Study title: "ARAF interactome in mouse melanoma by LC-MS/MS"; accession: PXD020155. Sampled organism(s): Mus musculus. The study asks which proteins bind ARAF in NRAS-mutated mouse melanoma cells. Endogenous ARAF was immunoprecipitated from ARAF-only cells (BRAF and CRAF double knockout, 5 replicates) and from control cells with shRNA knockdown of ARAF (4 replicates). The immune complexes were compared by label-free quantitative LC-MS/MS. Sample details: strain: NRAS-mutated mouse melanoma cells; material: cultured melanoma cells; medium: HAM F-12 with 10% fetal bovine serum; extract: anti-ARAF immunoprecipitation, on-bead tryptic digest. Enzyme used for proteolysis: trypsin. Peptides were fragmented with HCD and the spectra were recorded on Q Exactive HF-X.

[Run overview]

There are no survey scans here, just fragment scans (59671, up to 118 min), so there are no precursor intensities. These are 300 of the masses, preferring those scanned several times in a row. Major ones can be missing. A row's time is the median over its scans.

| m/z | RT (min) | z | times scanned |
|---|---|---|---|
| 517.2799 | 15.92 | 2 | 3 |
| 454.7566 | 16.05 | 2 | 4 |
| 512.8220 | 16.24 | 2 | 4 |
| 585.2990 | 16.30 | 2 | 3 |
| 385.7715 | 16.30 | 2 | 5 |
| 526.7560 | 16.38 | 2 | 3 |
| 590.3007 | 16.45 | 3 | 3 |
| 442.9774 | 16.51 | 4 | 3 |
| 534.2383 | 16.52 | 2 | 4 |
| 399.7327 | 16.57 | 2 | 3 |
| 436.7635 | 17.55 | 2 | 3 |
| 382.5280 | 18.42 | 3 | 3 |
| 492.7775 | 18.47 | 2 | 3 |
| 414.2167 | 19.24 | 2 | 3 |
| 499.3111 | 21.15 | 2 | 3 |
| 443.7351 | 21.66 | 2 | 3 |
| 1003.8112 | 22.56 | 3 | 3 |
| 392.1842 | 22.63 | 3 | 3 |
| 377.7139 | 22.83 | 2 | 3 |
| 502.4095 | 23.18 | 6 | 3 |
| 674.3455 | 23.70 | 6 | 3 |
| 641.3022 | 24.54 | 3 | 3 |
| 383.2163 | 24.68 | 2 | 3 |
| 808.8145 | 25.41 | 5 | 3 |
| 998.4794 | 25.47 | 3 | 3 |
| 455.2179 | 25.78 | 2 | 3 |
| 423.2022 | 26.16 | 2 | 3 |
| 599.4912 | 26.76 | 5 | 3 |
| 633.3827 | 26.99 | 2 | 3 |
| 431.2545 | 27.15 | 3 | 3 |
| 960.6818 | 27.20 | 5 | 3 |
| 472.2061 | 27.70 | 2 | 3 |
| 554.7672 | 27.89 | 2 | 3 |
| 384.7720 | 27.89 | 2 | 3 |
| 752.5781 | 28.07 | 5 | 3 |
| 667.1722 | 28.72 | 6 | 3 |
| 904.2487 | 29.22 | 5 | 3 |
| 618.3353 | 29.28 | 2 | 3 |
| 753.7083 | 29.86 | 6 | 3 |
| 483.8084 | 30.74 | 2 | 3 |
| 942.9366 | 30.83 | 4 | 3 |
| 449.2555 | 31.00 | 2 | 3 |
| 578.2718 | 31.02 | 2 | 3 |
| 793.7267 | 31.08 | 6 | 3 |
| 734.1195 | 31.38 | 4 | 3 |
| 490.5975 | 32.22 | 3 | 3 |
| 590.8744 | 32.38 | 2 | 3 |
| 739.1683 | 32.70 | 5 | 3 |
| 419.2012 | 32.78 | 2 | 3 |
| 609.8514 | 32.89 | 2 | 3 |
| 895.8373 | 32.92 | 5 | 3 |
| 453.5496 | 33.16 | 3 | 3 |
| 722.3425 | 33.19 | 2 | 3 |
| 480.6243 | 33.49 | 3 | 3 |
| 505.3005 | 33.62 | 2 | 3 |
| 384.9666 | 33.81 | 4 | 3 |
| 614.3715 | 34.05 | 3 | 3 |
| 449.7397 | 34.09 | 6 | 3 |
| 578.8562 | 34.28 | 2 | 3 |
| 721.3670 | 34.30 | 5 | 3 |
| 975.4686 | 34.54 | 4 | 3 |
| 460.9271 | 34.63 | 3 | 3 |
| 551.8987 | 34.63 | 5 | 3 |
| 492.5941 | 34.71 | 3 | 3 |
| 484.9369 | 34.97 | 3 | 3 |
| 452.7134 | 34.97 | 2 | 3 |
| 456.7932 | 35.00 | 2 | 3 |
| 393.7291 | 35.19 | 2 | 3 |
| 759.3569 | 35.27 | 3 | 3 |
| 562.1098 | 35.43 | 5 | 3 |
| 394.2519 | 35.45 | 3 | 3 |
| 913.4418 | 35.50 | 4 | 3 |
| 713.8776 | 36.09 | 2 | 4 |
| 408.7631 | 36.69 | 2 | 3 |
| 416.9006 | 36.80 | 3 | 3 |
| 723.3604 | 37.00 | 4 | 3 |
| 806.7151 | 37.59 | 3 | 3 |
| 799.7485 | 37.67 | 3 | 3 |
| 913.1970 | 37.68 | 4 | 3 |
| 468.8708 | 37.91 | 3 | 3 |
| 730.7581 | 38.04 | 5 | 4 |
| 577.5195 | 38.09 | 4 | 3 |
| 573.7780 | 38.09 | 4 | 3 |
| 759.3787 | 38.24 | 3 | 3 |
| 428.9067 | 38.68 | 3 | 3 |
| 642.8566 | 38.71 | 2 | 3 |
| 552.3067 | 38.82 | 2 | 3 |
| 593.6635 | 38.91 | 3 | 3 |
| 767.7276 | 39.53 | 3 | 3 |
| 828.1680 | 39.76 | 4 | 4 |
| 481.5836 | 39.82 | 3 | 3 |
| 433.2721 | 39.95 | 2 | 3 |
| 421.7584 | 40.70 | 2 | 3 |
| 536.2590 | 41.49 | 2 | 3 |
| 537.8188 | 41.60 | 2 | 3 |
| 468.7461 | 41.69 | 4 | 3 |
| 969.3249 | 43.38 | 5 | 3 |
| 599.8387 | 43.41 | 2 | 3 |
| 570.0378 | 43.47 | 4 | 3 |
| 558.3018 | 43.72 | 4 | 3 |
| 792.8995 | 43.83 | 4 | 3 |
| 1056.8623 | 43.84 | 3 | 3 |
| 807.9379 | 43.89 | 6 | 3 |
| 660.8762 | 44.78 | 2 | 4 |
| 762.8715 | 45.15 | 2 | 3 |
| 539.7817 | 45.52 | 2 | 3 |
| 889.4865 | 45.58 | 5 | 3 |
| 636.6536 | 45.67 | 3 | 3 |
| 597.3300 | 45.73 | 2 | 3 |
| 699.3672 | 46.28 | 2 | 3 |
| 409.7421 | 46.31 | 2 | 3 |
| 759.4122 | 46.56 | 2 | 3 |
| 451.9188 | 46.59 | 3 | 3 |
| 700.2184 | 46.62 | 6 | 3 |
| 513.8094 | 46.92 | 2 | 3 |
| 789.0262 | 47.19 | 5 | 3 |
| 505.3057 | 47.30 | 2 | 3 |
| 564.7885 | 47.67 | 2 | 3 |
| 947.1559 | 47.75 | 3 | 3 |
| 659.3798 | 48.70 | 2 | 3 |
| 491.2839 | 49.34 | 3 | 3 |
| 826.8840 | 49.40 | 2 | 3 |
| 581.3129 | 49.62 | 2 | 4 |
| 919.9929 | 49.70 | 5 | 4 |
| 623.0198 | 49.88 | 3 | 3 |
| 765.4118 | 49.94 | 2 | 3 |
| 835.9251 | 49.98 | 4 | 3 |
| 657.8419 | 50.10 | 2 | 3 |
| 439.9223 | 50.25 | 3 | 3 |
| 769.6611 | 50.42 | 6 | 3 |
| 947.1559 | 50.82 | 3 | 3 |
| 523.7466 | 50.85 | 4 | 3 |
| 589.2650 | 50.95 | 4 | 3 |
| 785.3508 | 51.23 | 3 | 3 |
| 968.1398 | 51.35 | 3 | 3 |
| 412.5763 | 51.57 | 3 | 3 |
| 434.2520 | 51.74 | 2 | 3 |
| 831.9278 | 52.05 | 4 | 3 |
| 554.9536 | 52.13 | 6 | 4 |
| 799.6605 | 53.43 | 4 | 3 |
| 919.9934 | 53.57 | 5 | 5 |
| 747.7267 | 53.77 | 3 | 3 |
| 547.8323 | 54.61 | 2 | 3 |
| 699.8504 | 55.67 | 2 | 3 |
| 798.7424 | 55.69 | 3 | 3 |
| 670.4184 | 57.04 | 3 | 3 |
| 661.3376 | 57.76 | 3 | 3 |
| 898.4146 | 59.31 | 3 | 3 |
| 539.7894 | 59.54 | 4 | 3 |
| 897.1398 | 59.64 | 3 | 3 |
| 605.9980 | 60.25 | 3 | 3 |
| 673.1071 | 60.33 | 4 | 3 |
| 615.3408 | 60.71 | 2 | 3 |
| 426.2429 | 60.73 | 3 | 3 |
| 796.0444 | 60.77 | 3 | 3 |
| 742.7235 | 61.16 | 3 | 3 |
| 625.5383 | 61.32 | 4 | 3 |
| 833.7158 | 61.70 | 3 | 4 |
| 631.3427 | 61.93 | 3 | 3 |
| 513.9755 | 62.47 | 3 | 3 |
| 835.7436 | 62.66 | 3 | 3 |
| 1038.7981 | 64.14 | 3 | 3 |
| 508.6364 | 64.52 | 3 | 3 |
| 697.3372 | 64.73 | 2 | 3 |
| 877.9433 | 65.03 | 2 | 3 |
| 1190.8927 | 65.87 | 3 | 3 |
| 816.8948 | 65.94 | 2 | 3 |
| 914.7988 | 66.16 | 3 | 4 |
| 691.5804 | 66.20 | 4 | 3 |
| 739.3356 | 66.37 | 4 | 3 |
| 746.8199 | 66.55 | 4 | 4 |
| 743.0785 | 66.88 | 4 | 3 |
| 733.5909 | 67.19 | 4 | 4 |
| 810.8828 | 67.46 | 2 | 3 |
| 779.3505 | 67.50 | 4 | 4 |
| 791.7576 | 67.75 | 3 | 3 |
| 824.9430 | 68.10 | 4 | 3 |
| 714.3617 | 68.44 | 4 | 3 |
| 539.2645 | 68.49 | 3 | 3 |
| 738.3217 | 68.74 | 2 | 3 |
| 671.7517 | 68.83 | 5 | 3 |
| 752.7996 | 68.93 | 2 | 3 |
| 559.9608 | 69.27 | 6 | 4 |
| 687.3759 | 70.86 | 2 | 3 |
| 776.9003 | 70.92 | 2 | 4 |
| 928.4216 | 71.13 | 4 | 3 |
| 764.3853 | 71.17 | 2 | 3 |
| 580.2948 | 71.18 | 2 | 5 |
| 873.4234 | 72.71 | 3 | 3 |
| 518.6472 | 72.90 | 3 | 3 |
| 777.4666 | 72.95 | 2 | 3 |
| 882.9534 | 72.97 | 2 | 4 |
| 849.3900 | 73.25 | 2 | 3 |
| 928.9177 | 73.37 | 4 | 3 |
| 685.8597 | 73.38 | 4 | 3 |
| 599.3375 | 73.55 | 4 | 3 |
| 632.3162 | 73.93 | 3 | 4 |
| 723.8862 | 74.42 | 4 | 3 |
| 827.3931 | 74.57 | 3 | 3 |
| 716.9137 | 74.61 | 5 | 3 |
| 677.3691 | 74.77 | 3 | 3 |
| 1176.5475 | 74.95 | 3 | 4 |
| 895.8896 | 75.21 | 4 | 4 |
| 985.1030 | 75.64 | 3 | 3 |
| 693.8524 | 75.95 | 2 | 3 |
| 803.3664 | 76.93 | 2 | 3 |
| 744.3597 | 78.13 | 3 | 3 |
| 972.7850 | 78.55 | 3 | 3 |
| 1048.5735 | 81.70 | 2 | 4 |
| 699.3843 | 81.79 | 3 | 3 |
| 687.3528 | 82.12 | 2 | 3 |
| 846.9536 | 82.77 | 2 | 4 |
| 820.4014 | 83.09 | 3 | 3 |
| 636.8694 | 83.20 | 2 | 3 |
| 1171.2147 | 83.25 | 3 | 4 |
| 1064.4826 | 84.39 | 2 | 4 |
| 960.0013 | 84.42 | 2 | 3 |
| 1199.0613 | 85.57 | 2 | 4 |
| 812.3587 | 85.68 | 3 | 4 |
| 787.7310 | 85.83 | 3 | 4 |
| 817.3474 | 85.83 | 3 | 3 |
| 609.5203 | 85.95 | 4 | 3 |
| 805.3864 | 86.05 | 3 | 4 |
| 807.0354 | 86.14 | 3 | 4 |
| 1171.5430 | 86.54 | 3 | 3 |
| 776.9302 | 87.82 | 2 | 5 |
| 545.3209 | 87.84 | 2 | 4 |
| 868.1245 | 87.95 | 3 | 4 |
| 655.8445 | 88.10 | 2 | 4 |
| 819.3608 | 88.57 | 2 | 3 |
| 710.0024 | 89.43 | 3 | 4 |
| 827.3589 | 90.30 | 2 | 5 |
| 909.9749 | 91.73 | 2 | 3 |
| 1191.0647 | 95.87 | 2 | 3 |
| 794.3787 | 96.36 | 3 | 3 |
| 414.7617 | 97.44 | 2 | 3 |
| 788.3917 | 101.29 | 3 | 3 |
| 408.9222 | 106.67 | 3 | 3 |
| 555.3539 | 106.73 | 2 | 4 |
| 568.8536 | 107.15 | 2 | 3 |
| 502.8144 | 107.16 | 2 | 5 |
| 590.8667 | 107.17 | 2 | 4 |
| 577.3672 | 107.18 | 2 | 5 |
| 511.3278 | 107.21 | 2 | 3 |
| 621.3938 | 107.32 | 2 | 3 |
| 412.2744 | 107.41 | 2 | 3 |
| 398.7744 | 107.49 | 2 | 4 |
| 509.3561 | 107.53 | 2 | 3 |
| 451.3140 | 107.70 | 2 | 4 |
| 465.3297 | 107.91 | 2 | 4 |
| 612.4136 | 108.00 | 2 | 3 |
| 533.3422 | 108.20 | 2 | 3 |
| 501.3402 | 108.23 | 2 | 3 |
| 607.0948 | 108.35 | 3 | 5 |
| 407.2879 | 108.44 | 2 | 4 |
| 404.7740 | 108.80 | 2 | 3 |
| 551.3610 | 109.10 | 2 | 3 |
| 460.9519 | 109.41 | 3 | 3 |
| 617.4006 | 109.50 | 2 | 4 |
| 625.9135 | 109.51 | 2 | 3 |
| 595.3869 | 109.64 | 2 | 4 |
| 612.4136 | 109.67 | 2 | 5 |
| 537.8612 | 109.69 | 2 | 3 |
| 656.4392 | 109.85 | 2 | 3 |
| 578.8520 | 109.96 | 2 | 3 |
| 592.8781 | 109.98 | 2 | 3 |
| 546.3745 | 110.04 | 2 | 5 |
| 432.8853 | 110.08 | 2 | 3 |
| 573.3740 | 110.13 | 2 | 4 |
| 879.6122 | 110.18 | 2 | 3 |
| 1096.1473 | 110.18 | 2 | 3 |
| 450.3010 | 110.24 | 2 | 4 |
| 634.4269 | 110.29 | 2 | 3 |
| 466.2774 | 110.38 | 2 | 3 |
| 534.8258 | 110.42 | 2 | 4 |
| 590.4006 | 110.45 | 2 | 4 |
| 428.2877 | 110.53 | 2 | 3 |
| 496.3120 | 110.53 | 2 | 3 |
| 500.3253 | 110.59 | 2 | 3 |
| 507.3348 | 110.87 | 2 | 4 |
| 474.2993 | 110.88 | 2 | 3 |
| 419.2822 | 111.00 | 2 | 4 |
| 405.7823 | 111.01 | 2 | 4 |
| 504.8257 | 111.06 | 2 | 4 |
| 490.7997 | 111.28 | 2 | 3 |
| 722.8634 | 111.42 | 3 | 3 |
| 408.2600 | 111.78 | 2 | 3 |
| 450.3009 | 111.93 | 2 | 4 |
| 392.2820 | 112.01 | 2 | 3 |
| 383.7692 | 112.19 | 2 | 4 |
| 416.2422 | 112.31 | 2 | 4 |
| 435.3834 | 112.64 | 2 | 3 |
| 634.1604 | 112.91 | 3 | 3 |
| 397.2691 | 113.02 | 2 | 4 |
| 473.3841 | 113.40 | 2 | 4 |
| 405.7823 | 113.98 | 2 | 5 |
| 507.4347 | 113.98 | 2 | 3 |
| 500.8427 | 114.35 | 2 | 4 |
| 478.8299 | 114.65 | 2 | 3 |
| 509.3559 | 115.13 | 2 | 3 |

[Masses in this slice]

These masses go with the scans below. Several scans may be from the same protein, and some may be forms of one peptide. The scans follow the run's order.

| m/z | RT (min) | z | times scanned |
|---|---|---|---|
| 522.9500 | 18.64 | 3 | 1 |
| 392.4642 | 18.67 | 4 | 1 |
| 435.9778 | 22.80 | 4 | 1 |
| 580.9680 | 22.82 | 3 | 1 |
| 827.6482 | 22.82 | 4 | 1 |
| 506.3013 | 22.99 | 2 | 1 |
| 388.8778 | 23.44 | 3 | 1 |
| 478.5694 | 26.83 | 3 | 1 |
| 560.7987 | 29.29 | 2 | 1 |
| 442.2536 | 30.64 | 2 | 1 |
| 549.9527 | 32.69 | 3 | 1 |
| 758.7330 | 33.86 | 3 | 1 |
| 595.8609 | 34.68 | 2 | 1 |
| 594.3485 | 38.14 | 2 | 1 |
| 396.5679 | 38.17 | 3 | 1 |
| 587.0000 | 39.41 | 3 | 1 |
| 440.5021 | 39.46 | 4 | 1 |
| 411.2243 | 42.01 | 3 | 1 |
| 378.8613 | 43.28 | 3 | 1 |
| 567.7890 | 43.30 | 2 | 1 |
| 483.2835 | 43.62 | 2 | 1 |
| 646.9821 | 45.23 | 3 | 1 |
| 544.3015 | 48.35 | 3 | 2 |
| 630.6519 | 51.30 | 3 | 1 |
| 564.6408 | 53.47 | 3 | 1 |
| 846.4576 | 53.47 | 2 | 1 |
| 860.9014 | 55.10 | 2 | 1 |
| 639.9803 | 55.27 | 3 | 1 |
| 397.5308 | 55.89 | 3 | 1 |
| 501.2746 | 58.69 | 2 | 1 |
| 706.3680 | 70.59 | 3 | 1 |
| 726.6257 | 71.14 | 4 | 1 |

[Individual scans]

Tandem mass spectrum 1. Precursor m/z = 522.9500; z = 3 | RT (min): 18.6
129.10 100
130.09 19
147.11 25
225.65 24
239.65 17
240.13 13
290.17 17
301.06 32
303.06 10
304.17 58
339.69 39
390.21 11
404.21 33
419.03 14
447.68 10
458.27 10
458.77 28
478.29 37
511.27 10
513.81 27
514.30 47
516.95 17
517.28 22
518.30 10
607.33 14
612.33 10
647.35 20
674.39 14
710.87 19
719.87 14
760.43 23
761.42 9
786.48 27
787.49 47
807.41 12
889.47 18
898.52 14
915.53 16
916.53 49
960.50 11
Marked peaks: 147.11 (y1); 647.35 (y5); 760.43 (y6); 889.47 (y7); 478.29 (b4); 239.65 (b4 2+); 607.33 (b5); 304.17 (b5 2+); 339.69 (b6 2+); 807.41 (b7); 404.21 (b7 2+); 710.87 (b12 2+); 129.10 (y1-H2O); 130.09 (y1-NH3); 516.95 (parent-H2O 3+); 517.28 (parent-NH3 3+)
Plausible peptides: {"IRAHEAELERTNK": 0.99}
Source protein: Rho GTPase-activating protein 10 (Arhgap10, Q6Y5D8)

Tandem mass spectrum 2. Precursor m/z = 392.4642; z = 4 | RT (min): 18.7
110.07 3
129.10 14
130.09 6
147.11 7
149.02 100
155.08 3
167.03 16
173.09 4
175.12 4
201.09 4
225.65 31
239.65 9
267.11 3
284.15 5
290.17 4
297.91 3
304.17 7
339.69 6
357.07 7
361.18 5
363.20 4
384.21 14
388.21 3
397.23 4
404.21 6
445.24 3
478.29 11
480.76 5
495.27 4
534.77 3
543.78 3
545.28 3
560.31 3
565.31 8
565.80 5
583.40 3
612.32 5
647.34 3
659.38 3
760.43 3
The same neutral mass as scan 1, in a different charge state and at about the same time. The peaks in common include that scan's b4, b4 2+, b5 2+, b6 2+, b7 2+, y1, y5 and y6.
Marked peaks: 147.11 (y1); 647.34 (y5); 760.43 (y6); 445.24 (y7 2+); 480.76 (y8 2+); 545.28 (y9 2+); 478.29 (b4); 239.65 (b4 2+); 304.17 (b5 2+); 339.69 (b6 2+); 404.21 (b7 2+); 129.10 (y1-H2O); 130.09 (y1-NH3); 173.09 (y3-NH3 2+); 388.21 (parent-NH3 4+); 110.07 (immonium H)
Plausible peptides: {"IRAHEAELERTNK": 0.99}
Source protein: Rho GTPase-activating protein 10 (Arhgap10, Q6Y5D8)

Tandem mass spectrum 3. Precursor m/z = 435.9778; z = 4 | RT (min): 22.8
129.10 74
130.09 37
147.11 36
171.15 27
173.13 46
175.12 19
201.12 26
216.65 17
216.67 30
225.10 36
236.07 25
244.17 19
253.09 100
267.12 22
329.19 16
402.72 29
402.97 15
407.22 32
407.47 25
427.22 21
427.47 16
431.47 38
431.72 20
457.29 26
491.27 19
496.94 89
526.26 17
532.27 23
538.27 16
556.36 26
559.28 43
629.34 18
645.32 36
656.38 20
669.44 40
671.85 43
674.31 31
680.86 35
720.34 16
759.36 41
Marked peaks: 147.11 (y1); 656.38 (y7); 496.94 (y15 3+); 407.22 (y16 4+); 253.09 (b2); 532.27 (b16 3+); 129.10 (y1-H2O); 130.09 (y1-NH3); 225.10 (a2); 431.47 (parent-H2O 4+); 431.72 (parent-NH3 4+); 407.47 (y16 4+ iso1)
Plausible peptides: {"DHSGFRGNTIPRGAAGK": 0.60, "something unlisted": 0.40}
Source protein: La-related protein 4 (Larp4, Q8BWW4), if the peptide is right

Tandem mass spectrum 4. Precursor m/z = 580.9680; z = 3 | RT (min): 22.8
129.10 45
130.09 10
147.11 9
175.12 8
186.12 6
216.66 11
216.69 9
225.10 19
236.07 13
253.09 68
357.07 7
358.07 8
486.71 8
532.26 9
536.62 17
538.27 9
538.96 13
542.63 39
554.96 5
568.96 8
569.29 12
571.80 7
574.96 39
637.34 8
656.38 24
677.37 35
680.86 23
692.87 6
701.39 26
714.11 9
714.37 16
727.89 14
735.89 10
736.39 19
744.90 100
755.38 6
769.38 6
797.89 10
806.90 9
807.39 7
Marked peaks: 147.11 (y1); 656.38 (y7); 701.39 (y14 2+); 744.90 (y15 2+); 542.63 (y16 3+); 253.09 (b2); 486.71 (b9 2+); 769.38 (b15 2+); 797.89 (b16 2+); 129.10 (y1-H2O); 130.09 (y1-NH3); 186.12 (y2-H2O); 692.87 (y14-NH3 2+); 735.89 (y15-H2O 2+); 736.39 (y15-NH3 2+); 225.10 (a2); 574.96 (parent-H2O 3+)
Plausible peptides: {"DHSGFRGNTIPRGAAGK": 0.90}
Source protein: La-related protein 4 (Larp4, Q8BWW4)

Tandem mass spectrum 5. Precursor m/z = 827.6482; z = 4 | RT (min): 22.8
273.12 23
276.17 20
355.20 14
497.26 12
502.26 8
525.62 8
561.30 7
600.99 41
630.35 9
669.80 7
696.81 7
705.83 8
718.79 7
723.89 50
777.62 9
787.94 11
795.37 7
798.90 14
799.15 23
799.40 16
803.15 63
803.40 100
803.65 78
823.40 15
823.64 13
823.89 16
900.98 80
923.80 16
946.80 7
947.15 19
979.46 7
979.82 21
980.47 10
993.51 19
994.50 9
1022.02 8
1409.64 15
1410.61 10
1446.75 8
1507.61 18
Marked peaks: 276.17 (y2); 502.26 (y4); 630.35 (y5); 993.51 (y8); 497.26 (y8 2+); 561.30 (y9 2+); 1446.75 (y12); 723.89 (y12 2+); 787.94 (y13 2+); 525.62 (y13 3+); 900.98 (y15 2+); 600.99 (y15 3+); 1022.02 (y18 2+); 923.80 (y24 3+); 979.46 (y25 3+); 273.12 (b3); 718.79 (b13 2+); 1507.61 (b14); 669.80 (b13-H3PO4 2+); 1409.64 (b14-H3PO4); 980.47 (b19-H3PO4 2+); 803.15 (parent-H3PO4 4+); 823.40 (parent-NH3 4+); 355.20 (int(PEK)); 803.40 (parent-H3PO4 4+ iso1); 803.65 (parent-H3PO4 4+ iso2)
Plausible peptides: {"SNAVS(ph)PTRNEENGAPEKPVEKPHEKPETR": 0.90, "SNAVSPT(ph)RNEENGAPEKPVEKPHEKPETR": 0.05}
Same sequence; the site is what is uncertain.
Source protein: La-related protein 4 (Larp4, Q8BWW4)

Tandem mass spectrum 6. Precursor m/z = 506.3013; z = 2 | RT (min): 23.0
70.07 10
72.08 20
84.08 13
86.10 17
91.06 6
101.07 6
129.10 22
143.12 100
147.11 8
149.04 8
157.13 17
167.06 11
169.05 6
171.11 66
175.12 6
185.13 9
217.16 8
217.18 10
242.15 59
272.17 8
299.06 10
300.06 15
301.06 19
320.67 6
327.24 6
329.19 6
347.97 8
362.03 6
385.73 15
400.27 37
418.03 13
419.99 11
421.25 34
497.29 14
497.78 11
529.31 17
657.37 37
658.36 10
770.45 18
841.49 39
Marked peaks: 147.11 (y1); 400.27 (y3); 529.31 (y4); 657.37 (y5); 329.19 (y5 2+); 770.45 (y6); 385.73 (y6 2+); 841.49 (y7); 421.25 (y7 2+); 171.11 (b2); 242.15 (b3); 129.10 (y1-H2O); 320.67 (y5-NH3 2+); 143.12 (a2); 497.78 (parent-NH3 2+); 157.13 (int(AL-CO)); 185.13 (int(AL)); 70.07 (immonium P); 72.08 (immonium V); 84.08 (immonium K-NH3); 86.10 (immonium L/I); 101.07 (immonium Q)
Plausible peptides: {"AVALQEPRK": 0.99}
Source protein: La-related protein 4 (Larp4, Q8BWW4)

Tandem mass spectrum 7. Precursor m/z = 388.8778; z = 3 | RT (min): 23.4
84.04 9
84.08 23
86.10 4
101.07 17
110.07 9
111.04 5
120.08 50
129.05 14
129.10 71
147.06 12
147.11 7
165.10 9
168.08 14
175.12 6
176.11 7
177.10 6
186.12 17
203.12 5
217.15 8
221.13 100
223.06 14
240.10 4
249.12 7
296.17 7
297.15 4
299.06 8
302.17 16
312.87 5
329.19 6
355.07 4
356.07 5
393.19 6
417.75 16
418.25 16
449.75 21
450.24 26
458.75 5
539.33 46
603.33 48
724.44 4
Marked peaks: 175.12 (y1); 393.19 (y3); 603.33 (y5); 302.17 (y5 2+); 458.75 (y8 2+); 249.12 (b2); 329.19 (y3-CH4SO); 539.33 (y5-CH4SO); 450.24 (y8-NH3 2+); 221.13 (a2); 186.12 (int(GK)); 84.04 (immonium Q-NH3); 84.08 (immonium K-NH3); 86.10 (immonium L/I); 101.07 (immonium Q); 120.08 (immonium F)
Plausible peptides: {"TFQGKPIM(ox)AR": 0.90}
Source protein: La-related protein 4 (Larp4, Q8BWW4)

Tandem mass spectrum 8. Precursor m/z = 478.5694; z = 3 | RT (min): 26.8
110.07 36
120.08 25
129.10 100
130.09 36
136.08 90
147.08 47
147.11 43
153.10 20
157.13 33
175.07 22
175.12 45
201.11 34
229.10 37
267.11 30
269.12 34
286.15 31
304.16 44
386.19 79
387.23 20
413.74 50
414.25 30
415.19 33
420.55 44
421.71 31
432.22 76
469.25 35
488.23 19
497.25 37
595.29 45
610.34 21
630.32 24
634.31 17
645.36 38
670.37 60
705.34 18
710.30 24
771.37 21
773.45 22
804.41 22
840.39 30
Marked peaks: 147.11 (y1); 705.34 (y6); 804.41 (y7); 630.32 (y11 2+); 420.55 (y11 3+); 175.07 (b2); 129.10 (y1-H2O); 130.09 (y1-NH3); 147.08 (a2)
Plausible peptides: {"SSPMVQVDEKGEK": 0.90}
Source protein: La-related protein 4 (Larp4, Q8BWW4)

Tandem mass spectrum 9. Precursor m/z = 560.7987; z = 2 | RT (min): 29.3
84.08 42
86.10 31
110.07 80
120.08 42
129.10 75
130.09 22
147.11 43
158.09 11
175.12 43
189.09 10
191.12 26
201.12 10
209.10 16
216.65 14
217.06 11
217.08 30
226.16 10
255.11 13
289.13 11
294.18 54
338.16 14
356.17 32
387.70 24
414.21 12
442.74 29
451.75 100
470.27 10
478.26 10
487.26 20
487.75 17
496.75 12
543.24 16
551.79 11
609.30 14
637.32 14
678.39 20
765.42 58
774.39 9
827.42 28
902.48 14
Marked peaks: 147.11 (y1); 294.18 (y2); 678.39 (y5); 765.42 (y6); 902.48 (y7); 451.75 (y7 2+); 487.26 (y8 2+); 356.17 (b3); 827.42 (b7); 414.21 (b7 2+); 129.10 (y1-H2O); 130.09 (y1-NH3); 442.74 (y7-H2O 2+); 478.26 (y8-H2O 2+); 338.16 (b3-H2O); 191.12 (a2); 551.79 (parent-H2O 2+); 201.12 (int(SL)); 209.10 (int(AH)); 84.08 (immonium K-NH3); 86.10 (immonium L/I); 110.07 (immonium H); 120.08 (immonium F)
Plausible peptides: {"FAHSLRDFK": 0.99}
Source protein: Rho GTPase-activating protein 10 (Arhgap10, Q6Y5D8)

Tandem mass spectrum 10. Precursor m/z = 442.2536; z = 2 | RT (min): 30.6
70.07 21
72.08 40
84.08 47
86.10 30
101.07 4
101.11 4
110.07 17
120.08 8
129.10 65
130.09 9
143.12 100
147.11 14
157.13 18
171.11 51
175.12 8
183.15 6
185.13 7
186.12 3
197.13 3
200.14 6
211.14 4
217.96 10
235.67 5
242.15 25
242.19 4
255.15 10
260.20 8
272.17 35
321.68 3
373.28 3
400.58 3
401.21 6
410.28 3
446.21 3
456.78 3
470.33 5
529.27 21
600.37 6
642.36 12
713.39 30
Against scan 6, the neutral mass is about 128.10 Da lighter. Recurring here: that scan's b2 and b3. Shifted by that mass, divided by the ion's charge: that scan's y3 to 272.17 (y2 here), y4 to 401.21 (y3 here), y5 to 529.27 (y4 here), y6 to 642.36 (y5 here), y6 2+ to 321.68 (y5 2+ here).
Marked peaks: 175.12 (y1); 272.17 (y2); 401.21 (y3); 529.27 (y4); 642.36 (y5); 321.68 (y5 2+); 713.39 (y6); 171.11 (b2); 242.15 (b3); 255.15 (y2-NH3); 143.12 (a2); 157.13 (int(AL-CO)); 185.13 (int(AL)); 70.07 (immonium P); 72.08 (immonium V); 86.10 (immonium L/I); 101.07 (immonium Q)
Plausible peptides: {"AVALQEPR": 0.99}
Source protein: La-related protein 4 (Larp4, Q8BWW4)

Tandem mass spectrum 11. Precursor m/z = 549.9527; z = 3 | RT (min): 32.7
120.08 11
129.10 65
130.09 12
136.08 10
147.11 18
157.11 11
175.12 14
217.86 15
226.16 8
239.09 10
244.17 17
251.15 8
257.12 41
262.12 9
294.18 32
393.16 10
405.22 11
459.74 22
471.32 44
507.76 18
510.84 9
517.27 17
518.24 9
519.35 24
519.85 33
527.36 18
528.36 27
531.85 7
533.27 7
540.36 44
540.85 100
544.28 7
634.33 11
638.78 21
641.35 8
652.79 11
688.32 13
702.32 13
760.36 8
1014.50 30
Marked peaks: 147.11 (y1); 641.35 (y6); 1014.50 (y9); 507.76 (y9 2+); 634.33 (b5); 129.10 (y1-H2O); 130.09 (y1-NH3); 544.28 (parent-NH3 3+); 120.08 (immonium F)
Plausible peptides: {"KFNMIPFEHRSGGK": 0.60, "something unlisted": 0.40}
Source protein: Rho GTPase-activating protein 10 (Arhgap10, Q6Y5D8), if the peptide is right

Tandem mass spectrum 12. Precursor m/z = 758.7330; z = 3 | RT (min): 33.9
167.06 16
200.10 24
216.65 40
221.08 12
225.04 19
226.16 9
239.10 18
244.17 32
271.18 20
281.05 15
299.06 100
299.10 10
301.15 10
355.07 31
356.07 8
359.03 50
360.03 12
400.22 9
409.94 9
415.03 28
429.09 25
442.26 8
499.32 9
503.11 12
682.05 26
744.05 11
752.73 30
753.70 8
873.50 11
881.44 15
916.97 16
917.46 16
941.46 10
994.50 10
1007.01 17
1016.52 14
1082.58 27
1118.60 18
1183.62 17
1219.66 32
Marked peaks: 244.17 (y2); 442.26 (y4); 682.05 (y19 3+); 881.44 (b16 2+); 916.97 (b17 2+); 226.16 (y2-H2O); 1007.01 (b19-H2O 2+); 752.73 (parent-H2O 3+)
Plausible peptides: {"DDDRIPRPQPAATEAKAPTPK": 0.60, "something unlisted": 0.40}
Source protein: La-related protein 4 (Larp4, Q8BWW4), if the peptide is right
Probably mixed in: AGAVTSSASLSSPALAK (2+), giving 200.10 (b3); 400.22 (b5); 499.32 (y5); 873.50 (y9); 1118.60 (y12); 1219.66 (y13)

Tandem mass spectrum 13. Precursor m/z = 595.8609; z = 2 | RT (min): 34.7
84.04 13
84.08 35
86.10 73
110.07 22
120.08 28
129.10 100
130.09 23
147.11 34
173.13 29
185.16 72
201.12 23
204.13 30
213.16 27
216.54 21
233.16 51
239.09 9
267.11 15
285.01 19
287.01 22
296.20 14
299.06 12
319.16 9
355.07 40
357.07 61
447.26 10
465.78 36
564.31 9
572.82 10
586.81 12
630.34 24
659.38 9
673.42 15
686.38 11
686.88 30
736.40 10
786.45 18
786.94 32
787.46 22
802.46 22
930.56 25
Marked peaks: 147.11 (y1); 204.13 (y2); 319.16 (y3); 447.26 (y4); 673.42 (y6); 802.46 (y7); 930.56 (y8); 465.78 (y8 2+); 129.10 (y1-H2O); 130.09 (y1-NH3); 233.16 (a2); 84.04 (immonium E-H2O); 84.08 (immonium K-NH3); 86.10 (immonium L/I); 120.08 (immonium F)
Plausible peptides: {"FIKELIKDGK": 0.99}
Source protein: Rho GTPase-activating protein 10 (Arhgap10, Q6Y5D8) (or a close relative)

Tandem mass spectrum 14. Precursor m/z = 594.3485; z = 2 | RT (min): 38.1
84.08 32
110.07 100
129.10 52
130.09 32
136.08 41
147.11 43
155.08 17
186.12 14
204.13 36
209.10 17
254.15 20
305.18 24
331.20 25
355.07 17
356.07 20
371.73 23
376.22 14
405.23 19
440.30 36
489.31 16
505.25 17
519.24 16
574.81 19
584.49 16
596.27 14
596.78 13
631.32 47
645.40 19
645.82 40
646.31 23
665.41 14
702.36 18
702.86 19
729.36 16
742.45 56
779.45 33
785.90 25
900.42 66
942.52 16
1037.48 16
Marked peaks: 147.11 (y1); 440.30 (b4); 665.41 (b6); 779.45 (b7); 942.52 (b8); 129.10 (y1-H2O); 130.09 (y1-NH3); 84.08 (immonium K-NH3); 136.08 (immonium Y)
Plausible peptides: {"RGLIPQNYVK": 0.99}
Source protein: Rho GTPase-activating protein 10 (Arhgap10, Q6Y5D8)
Probably mixed in: RTFPEPGDHPGVLATGK (3+), giving 204.13 (y2); 305.18 (y3); 376.22 (y4); 405.23 (b3); 489.31 (y5); 631.32 (b5); 645.40 (y7); 742.45 (y8); 900.42 (b8); 1037.48 (b9)

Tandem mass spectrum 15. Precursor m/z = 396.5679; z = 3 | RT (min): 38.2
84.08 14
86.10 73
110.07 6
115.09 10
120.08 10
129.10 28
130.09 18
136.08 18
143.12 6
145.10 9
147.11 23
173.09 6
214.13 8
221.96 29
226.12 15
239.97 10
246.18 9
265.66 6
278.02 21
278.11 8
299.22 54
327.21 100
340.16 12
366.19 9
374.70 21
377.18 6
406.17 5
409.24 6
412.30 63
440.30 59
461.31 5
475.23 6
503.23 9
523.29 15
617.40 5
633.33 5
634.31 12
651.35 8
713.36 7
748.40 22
Marked peaks: 147.11 (y1); 246.18 (y2); 409.24 (y3); 523.29 (y4); 651.35 (y5); 748.40 (y6); 374.70 (y6 2+); 214.13 (b2); 327.21 (b3); 440.30 (b4); 129.10 (y1-H2O); 130.09 (y1-NH3); 634.31 (y5-NH3); 366.19 (y6-NH3 2+); 299.22 (a3); 412.30 (a4); 226.12 (int(PQ)); 278.11 (int(NY)); 340.16 (int(PQN)); 377.18 (int(NYV)); 406.17 (int(QNY)); 503.23 (int(PQNY)); 84.08 (immonium K-NH3); 86.10 (immonium L/I); 136.08 (immonium Y)
Plausible peptides: {"RGLIPQNYVK": 0.99}
Source protein: Rho GTPase-activating protein 10 (Arhgap10, Q6Y5D8)

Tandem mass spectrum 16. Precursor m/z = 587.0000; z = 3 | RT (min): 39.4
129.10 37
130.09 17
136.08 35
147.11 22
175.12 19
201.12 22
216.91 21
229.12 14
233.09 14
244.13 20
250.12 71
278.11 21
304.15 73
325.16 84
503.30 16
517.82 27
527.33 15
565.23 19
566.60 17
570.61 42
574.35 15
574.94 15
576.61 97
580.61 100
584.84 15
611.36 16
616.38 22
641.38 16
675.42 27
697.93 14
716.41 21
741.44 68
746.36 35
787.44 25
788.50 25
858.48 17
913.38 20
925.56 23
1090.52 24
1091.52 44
Marked peaks: 147.11 (y1); 675.42 (y6); 788.50 (y7); 925.56 (y8); 527.33 (y9 2+); 584.84 (y10 2+); 641.38 (y11 2+); 697.93 (y12 2+); 741.44 (y13 2+); 278.11 (b2); 129.10 (y1-H2O); 130.09 (y1-NH3); 250.12 (a2); 136.08 (immonium Y)
Plausible peptides: {"NYSLIDKHLTLSARK": 0.99}
Source protein: Rho GTPase-activating protein 10 (Arhgap10, Q6Y5D8)

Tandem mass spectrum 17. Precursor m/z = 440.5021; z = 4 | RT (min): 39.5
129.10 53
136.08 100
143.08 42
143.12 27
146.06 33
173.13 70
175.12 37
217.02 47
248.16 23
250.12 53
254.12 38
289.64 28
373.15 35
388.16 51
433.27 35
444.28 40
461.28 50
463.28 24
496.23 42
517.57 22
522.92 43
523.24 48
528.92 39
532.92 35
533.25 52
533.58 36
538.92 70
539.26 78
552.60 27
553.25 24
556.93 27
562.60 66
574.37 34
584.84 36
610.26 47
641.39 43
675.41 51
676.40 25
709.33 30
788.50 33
Same neutral mass as scan 16, in a different charge state and at about the same time. Shared peaks include that scan's y6, y7, y10 2+ and y11 2+.
Marked peaks: 461.28 (y4); 574.37 (y5); 675.41 (y6); 788.50 (y7); 463.28 (y8 2+); 584.84 (y10 2+); 641.39 (y11 2+); 129.10 (y1-H2O); 250.12 (a2); 136.08 (immonium Y)
Plausible peptides: {"NYSLIDKHLTLSARK": 0.99}
Source protein: Rho GTPase-activating protein 10 (Arhgap10, Q6Y5D8)

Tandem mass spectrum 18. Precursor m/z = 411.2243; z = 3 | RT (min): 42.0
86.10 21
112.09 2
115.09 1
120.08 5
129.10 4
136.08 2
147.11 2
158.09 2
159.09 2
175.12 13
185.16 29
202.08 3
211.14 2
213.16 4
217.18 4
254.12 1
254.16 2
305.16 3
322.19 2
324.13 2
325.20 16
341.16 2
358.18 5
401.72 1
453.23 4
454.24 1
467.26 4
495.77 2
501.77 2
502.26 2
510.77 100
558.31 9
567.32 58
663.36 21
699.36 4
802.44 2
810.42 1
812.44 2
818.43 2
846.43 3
Marked peaks: 147.11 (y1); 810.42 (y7); 454.24 (y8 2+); 254.16 (b2); 325.20 (b3); 129.10 (y1-H2O); 305.16 (b6-NH3 2+); 112.09 (immonium R-NH3); 120.08 (immonium F); 159.09 (immonium W)
Plausible peptides: {"RPAPFGSSWVK": 0.90}
Source protein: Rho GTPase-activating protein 10 (Arhgap10, Q6Y5D8)

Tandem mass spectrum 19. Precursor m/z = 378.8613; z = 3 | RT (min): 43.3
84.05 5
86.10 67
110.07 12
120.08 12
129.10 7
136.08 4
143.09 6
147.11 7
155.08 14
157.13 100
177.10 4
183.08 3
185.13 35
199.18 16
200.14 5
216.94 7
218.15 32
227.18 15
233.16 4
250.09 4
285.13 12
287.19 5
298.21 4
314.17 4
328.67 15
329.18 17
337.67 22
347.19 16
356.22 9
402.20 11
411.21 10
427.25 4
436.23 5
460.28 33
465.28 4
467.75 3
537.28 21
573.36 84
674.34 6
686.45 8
Marked peaks: 436.23 (y3); 537.28 (y4); 674.34 (y5); 337.67 (y5 2+); 411.21 (y6 2+); 467.75 (y7 2+); 314.17 (b3); 328.67 (y5-H2O 2+); 402.20 (y6-H2O 2+); 183.08 (b2-H2O); 84.05 (immonium E-H2O); 86.10 (immonium L/I); 110.07 (immonium H); 120.08 (immonium F)
Plausible peptides: {"EALFHTFNR": 0.99}
Source protein: Rho GTPase-activating protein 10 (Arhgap10, Q6Y5D8)

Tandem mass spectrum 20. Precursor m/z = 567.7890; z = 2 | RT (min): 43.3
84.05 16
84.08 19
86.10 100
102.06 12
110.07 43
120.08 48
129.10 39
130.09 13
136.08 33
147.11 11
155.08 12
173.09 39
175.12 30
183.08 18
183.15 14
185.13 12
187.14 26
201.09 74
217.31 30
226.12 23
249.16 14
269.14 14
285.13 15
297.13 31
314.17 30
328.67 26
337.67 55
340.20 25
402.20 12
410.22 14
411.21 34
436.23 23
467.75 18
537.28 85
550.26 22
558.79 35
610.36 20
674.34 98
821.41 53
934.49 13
The same neutral mass as scan 19, in a different charge state and at about the same time. Recurring here: that scan's b3, y3, y4, y5, y5 2+, y6 2+ and y7 2+.
Marked peaks: 175.12 (y1); 436.23 (y3); 537.28 (y4); 269.14 (y4 2+); 674.34 (y5); 337.67 (y5 2+); 821.41 (y6); 411.21 (y6 2+); 934.49 (y7); 467.75 (y7 2+); 201.09 (b2); 314.17 (b3); 328.67 (y5-H2O 2+); 402.20 (y6-H2O 2+); 183.08 (b2-H2O); 102.06 (a1); 173.09 (a2); 558.79 (parent-H2O 2+); 185.13 (int(AL)); 285.13 (int(FH)); 84.05 (immonium E-H2O); 86.10 (immonium L/I); 110.07 (immonium H); 120.08 (immonium F)
Plausible peptides: {"EALFHTFNR": 0.99}
Source protein: Rho GTPase-activating protein 10 (Arhgap10, Q6Y5D8)

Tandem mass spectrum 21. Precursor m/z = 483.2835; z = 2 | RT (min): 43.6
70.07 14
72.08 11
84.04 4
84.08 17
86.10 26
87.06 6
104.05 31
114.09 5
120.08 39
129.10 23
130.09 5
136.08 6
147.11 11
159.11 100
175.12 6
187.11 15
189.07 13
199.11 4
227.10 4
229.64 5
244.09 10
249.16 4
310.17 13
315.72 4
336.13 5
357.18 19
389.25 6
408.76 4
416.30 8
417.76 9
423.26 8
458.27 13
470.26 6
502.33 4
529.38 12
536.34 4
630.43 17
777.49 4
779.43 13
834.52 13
Marked peaks: 147.11 (y1); 416.30 (y3); 529.38 (y4); 630.43 (y5); 315.72 (y5 2+); 777.49 (y6); 389.25 (y6 2+); 834.52 (y7); 417.76 (y7 2+); 189.07 (b2); 336.13 (b3); 129.10 (y1-H2O); 130.09 (y1-NH3); 408.76 (y7-H2O 2+); 84.08 (immonium K-NH3); 86.10 (immonium L/I); 104.05 (immonium M); 120.08 (immonium F)
Plausible peptides: {"MGFTILRK": 0.99}
Source protein: Rho GTPase-activating protein 10 (Arhgap10, Q6Y5D8)

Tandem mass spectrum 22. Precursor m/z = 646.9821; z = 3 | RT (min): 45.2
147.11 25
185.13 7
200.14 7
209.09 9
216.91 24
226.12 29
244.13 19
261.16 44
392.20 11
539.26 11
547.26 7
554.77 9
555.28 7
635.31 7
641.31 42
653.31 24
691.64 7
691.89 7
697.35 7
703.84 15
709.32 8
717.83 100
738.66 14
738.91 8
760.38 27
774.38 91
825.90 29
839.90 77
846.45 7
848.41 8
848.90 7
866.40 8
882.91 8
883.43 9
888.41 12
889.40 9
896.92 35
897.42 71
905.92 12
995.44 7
Marked peaks: 147.11 (y1); 261.16 (y2); 392.20 (y3); 547.26 (b4); 539.26 (b9 2+); 653.31 (b11 2+); 717.83 (b12 2+); 774.38 (b13 2+); 839.90 (b14 2+); 896.92 (b15 2+); 244.13 (y2-NH3); 825.90 (y14-H2O 2+); 709.32 (b12-NH3 2+); 888.41 (b15-NH3 2+); 641.31 (parent-NH3 3+)
Plausible peptides: {"NRFEGTRSEVEELMNK": 0.90}
Source protein: Rho GTPase-activating protein 10 (Arhgap10, Q6Y5D8)

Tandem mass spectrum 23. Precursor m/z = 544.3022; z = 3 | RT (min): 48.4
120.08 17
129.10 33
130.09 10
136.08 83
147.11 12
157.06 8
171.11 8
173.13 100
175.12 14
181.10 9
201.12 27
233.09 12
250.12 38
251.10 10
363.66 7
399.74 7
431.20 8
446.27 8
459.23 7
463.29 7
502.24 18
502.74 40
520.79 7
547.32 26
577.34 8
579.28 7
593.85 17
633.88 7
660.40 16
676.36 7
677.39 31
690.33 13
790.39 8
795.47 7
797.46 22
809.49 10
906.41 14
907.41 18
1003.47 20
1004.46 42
Compared with scan 16, the neutral mass is about 128.09 Da lighter. Shifted by that mass, divided by the ion's charge: that scan's y6 to 547.32 (y5 here), y7 to 660.40 (y6 here), y8 to 797.46 (y7 here), y9 2+ to 463.29 (y8 2+ here), y10 2+ to 520.79 (y9 2+ here).
Marked peaks: 175.12 (y1); 446.27 (y4); 547.32 (y5); 660.40 (y6); 797.46 (y7); 463.29 (y8 2+); 520.79 (y9 2+); 577.34 (y10 2+); 633.88 (y11 2+); 677.39 (y12 2+); 250.12 (a2); 136.08 (immonium Y)
Plausible peptides: {"NYSLIDKHLTLSAR": 0.99}
Source protein: Rho GTPase-activating protein 10 (Arhgap10, Q6Y5D8)

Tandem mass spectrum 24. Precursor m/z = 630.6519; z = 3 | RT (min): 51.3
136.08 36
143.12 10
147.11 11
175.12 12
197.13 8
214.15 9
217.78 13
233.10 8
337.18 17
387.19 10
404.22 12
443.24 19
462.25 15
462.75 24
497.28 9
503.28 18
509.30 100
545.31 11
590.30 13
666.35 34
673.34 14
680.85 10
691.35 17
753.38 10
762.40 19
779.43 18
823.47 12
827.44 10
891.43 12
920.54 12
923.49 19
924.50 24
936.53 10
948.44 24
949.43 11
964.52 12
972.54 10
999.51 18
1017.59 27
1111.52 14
Marked peaks: 147.11 (y1); 404.22 (y3); 503.28 (y4); 666.35 (y5); 779.43 (y6); 999.51 (y8); 443.24 (b4); 590.30 (b5); 691.35 (b6); 762.40 (b7); 891.43 (b8); 948.44 (b9); 1111.52 (b10); 387.19 (y3-NH3); 924.50 (y7-H2O); 462.75 (y7-H2O 2+); 673.34 (b6-H2O); 337.18 (b6-H2O 2+); 136.08 (immonium Y)
Plausible peptides: {"RASQFTAEGYLYVQEK": 0.99}
Source protein: Rho GTPase-activating protein 10 (Arhgap10, Q6Y5D8)

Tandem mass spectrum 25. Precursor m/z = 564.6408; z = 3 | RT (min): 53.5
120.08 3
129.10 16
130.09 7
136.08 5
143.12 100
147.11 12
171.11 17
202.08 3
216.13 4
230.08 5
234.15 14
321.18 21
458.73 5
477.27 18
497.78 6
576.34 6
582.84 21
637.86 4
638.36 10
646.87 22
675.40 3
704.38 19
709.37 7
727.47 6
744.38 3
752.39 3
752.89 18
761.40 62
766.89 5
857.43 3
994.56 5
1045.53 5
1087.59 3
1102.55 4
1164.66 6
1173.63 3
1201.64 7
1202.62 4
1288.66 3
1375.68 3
Marked peaks: 147.11 (y1); 234.15 (y2); 321.18 (y3); 477.27 (y5); 576.34 (y6); 675.40 (y7); 994.56 (y9); 497.78 (y9 2+); 582.84 (y11 2+); 646.87 (y12 2+); 704.38 (y13 2+); 761.40 (y14 2+); 171.11 (b2); 129.10 (y1-H2O); 130.09 (y1-NH3); 216.13 (y2-H2O); 637.86 (y12-H2O 2+); 638.36 (y12-NH3 2+); 752.39 (y14-H2O 2+); 752.89 (y14-NH3 2+); 143.12 (a2); 202.08 (int(ND-CO)); 230.08 (int(ND)); 136.08 (immonium Y)
Plausible peptides: {"GINDQGLYRVVGVSSK": 0.99}
Source protein: Rho GTPase-activating protein 10 (Arhgap10, Q6Y5D8)

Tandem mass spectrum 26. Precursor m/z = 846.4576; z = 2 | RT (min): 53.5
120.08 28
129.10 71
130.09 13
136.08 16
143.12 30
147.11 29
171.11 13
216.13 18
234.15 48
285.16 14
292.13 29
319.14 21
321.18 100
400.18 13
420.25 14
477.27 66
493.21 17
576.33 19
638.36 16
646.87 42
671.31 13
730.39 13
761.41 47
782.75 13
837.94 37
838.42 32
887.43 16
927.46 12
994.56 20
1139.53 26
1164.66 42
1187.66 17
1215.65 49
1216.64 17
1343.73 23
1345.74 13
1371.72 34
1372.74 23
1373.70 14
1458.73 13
The same neutral mass as scan 25, at another charge and at about the same time. Shared peaks include scan 25's y1, y2, y3, y5, y6, y9, y12 2+ and y14 2+.
Marked peaks: 147.11 (y1); 234.15 (y2); 321.18 (y3); 420.25 (y4); 477.27 (y5); 576.33 (y6); 994.56 (y9); 1164.66 (y11); 646.87 (y12 2+); 761.41 (y14 2+); 171.11 (b2); 285.16 (b3); 400.18 (b4); 1215.65 (b11); 1371.72 (b13); 129.10 (y1-H2O); 130.09 (y1-NH3); 216.13 (y2-H2O); 638.36 (y12-NH3 2+); 143.12 (a2); 1187.66 (a11); 1343.73 (a13); 837.94 (parent-NH3 2+); 136.08 (immonium Y)
Plausible peptides: {"GINDQGLYRVVGVSSK": 0.99}
Source protein: Rho GTPase-activating protein 10 (Arhgap10, Q6Y5D8)

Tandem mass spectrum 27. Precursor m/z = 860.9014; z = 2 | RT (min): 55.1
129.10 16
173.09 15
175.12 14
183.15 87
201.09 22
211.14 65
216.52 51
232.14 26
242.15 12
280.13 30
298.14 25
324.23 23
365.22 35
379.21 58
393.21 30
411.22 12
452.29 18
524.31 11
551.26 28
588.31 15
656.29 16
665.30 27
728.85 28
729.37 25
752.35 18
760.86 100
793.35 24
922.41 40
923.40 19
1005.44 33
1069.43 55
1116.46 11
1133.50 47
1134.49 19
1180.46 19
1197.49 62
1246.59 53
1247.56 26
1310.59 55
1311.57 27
Marked peaks: 175.12 (y1); 232.14 (y2); 379.21 (y3); 551.26 (y5); 665.30 (y6); 793.35 (y7); 922.41 (y8); 1069.43 (y9); 1197.49 (y10); 1310.59 (y11); 760.86 (y13 2+); 201.09 (b2); 298.14 (b3); 411.22 (b4); 524.31 (b5); 1005.44 (y9-CH4SO); 1133.50 (y10-CH4SO); 1180.46 (y10-NH3); 1246.59 (y11-CH4SO); 752.35 (y13-NH3 2+); 280.13 (b3-H2O); 393.21 (b4-H2O); 173.09 (a2); 183.15 (int(PI-CO)); 211.14 (int(PI)); 242.15 (int(LQ)); 324.23 (int(PIL)); 452.29 (int(PILQ))
Plausible peptides: {"EAPILQM(ox)EQNGDFGR": 0.99}
Source protein: La-related protein 4 (Larp4, Q8BWW4)

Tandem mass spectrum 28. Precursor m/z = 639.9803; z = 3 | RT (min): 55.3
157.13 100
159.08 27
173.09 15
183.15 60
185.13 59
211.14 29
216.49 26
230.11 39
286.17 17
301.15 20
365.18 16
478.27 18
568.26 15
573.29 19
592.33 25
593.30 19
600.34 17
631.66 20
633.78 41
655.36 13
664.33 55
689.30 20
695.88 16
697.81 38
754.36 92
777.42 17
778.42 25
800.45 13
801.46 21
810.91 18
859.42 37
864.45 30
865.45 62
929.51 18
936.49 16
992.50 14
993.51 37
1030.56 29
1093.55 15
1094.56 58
Marked peaks: 592.33 (y5); 568.26 (y10 2+); 633.78 (y11 2+); 697.81 (y12 2+); 754.36 (y13 2+); 810.91 (y14 2+); 859.42 (y15 2+); 573.29 (y15 3+); 689.30 (y12-NH3 2+); 173.09 (a2)
Plausible peptides: {"EAPILQMEQNGDFGRGR": 0.90}
Source protein: La-related protein 4 (Larp4, Q8BWW4)
Probably mixed in: AITGASLADIM(ox)AK (2+), giving 185.13 (b2); 286.17 (b3); 478.27 (y4); 593.30 (y5); 664.33 (y6); 777.42 (y7); 864.45 (y8); 992.50 (y10); 1093.55 (y11)

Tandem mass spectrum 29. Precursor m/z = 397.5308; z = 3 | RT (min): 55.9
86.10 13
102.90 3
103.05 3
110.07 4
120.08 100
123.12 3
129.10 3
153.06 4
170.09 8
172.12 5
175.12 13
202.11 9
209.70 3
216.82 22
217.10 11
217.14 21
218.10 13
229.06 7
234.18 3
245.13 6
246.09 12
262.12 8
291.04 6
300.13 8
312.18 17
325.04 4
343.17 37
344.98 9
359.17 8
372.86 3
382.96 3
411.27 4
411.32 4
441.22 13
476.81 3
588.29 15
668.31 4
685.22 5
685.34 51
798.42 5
Marked peaks: 175.12 (y1); 312.18 (y2); 441.22 (y3); 588.29 (y4); 685.34 (y5); 343.17 (y5 2+); 798.42 (y6); 262.12 (b2); 668.31 (y5-NH3); 218.10 (int(NM-CO)); 245.13 (int(PF)); 246.09 (int(NM)); 359.17 (int(NMI)); 86.10 (immonium L/I); 110.07 (immonium H); 120.08 (immonium F)
Plausible peptides: {"FNMIPFEHR": 0.99}
Source protein: Rho GTPase-activating protein 10 (Arhgap10, Q6Y5D8)

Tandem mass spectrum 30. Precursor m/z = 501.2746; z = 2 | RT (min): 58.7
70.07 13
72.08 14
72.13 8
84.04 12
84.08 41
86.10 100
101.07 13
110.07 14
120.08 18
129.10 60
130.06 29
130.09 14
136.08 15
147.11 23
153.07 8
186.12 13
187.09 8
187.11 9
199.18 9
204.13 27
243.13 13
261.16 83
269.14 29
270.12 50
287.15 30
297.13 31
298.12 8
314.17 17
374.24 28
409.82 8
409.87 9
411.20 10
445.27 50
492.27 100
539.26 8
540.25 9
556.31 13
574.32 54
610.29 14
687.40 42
Marked peaks: 147.11 (y1); 204.13 (y2); 261.16 (y3); 374.24 (y4); 445.27 (y5); 574.32 (y6); 687.40 (y7); 129.10 (y1-H2O); 130.09 (y1-NH3); 186.12 (y2-H2O); 187.11 (y2-NH3); 556.31 (y6-H2O); 297.13 (b2-H2O); 298.12 (b2-NH3); 411.20 (b3-NH3); 539.26 (b4-H2O); 610.29 (b5-H2O); 101.07 (a1); 287.15 (a2); 492.27 (parent-H2O 2+); 243.13 (int(LE)); 314.17 (int(LEA)); 84.04 (immonium E-H2O); 84.08 (immonium K-NH3); 86.10 (immonium L/I)
Plausible peptides: {"QWLEALGGK": 0.99}
Source protein: Rho GTPase-activating protein 10 (Arhgap10, Q6Y5D8)

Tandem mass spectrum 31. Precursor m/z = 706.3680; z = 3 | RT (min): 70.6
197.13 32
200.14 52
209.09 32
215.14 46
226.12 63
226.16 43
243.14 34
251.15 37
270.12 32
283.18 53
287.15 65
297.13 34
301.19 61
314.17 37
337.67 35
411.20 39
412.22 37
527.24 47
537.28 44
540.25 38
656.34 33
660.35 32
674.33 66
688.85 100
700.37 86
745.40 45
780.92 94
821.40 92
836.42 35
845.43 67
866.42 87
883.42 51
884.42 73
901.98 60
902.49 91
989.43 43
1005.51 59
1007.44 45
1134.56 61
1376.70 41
Against scan 20, this peptide measures about 982.52 Da heavier. Shared peaks include that scan's y4, y5, y5 2+, y6 and y6 2+.
Marked peaks: 537.28 (y4); 674.33 (y5); 337.67 (y5 2+); 821.40 (y6); 411.20 (y6 2+); 1005.51 (y8); 1134.56 (y9); 660.35 (y11 2+); 1376.70 (y12); 688.85 (y12 2+); 745.40 (y13 2+); 780.92 (y14 2+); 845.43 (y15 2+); 901.98 (y16 2+); 836.42 (y15-H2O 2+); 297.13 (b2-H2O); 540.25 (b4-NH3); 287.15 (a2); 700.37 (parent-H2O 3+); 314.17 (int(LEA)); 902.49 (y16 2+ iso1)
Plausible peptides: {"QWLEALGGKEALFHTFNR": 0.99}
Source protein: Rho GTPase-activating protein 10 (Arhgap10, Q6Y5D8)

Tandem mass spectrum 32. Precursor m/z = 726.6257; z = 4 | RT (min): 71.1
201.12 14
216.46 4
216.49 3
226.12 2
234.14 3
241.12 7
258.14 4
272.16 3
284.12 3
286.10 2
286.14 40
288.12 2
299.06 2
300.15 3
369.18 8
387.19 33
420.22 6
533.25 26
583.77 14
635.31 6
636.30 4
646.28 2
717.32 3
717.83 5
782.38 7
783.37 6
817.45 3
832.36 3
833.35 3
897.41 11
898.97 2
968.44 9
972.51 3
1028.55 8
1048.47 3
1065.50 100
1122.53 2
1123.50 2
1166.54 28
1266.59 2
Marked peaks: nothing assigned
Plausible peptides: none found

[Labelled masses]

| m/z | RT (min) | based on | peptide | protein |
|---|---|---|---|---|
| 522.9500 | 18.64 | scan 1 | IRAHEAELERTNK | Arhgap10 |
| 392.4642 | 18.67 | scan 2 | IRAHEAELERTNK | Arhgap10 |
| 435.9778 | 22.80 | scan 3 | DHSGFRGNTIPRGAAGK (uncertain) | Larp4, if the peptide is right |
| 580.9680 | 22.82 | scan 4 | DHSGFRGNTIPRGAAGK | Larp4 |
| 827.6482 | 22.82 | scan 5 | SNAVS(ph)PTRNEENGAPEKPVEKPHEKPETR (site uncertain) | Larp4 |
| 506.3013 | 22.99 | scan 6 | AVALQEPRK | Larp4 |
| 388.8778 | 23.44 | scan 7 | TFQGKPIM(ox)AR | Larp4 |
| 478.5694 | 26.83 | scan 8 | SSPMVQVDEKGEK | Larp4 |
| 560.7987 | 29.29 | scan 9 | FAHSLRDFK | Arhgap10 |
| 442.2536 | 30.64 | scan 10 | AVALQEPR | Larp4 |
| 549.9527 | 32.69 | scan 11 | KFNMIPFEHRSGGK (uncertain) | Arhgap10, if the peptide is right |
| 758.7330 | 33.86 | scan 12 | DDDRIPRPQPAATEAKAPTPK (uncertain) | Larp4, if the peptide is right |
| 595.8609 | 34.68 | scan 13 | FIKELIKDGK | Arhgap10 (or a close relative) |
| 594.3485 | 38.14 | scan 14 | RGLIPQNYVK | Arhgap10 |
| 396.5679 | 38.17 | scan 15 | RGLIPQNYVK | Arhgap10 |
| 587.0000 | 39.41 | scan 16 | NYSLIDKHLTLSARK | Arhgap10 |
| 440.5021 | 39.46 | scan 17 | NYSLIDKHLTLSARK | Arhgap10 |
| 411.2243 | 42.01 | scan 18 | RPAPFGSSWVK | Arhgap10 |
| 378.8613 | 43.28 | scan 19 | EALFHTFNR | Arhgap10 |
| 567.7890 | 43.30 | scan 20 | EALFHTFNR | Arhgap10 |
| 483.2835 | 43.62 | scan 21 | MGFTILRK | Arhgap10 |
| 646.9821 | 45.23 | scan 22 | NRFEGTRSEVEELMNK | Arhgap10 |
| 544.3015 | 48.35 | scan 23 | NYSLIDKHLTLSAR | Arhgap10 |
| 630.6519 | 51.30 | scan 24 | RASQFTAEGYLYVQEK | Arhgap10 |
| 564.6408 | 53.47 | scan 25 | GINDQGLYRVVGVSSK | Arhgap10 |
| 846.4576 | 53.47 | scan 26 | GINDQGLYRVVGVSSK | Arhgap10 |
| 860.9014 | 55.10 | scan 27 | EAPILQM(ox)EQNGDFGR | Larp4 |
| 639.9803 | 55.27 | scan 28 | EAPILQMEQNGDFGRGR | Larp4 |
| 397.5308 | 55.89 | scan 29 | FNMIPFEHR | Arhgap10 |
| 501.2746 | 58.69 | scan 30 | QWLEALGGK | Arhgap10 |
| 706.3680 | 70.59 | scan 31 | QWLEALGGKEALFHTFNR | Arhgap10 |
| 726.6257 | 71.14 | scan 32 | unlabelled | - |

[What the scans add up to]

- Scans 1, 2, 9, 13, 14, 15, 16, 17, 18, 19, 20, 21, 22, 23, 24, 25, 26, 29, 30 and 31: 15 peptides of Rho GTPase-activating protein 10 (Arhgap10, Q6Y5D8). These scans cover residues 22-44, 60-68, 141-155, 237-252, 262-288, 300-308, 362-379, 394-401, 410-425 and 775-784 of its 786 residues. 1 of the peptides could also come from a close relative. Scan 11 may belong here too.
- Scans 4, 5, 6, 7, 8, 10, 27 and 28: 8 peptides of La-related protein 4 (Larp4, Q8BWW4). These scans cover residues 175-187, 257-266, 424-440, 603-611, 638-666 and 670-686 of its 719 residues. Scans 3 and 12 may belong here too.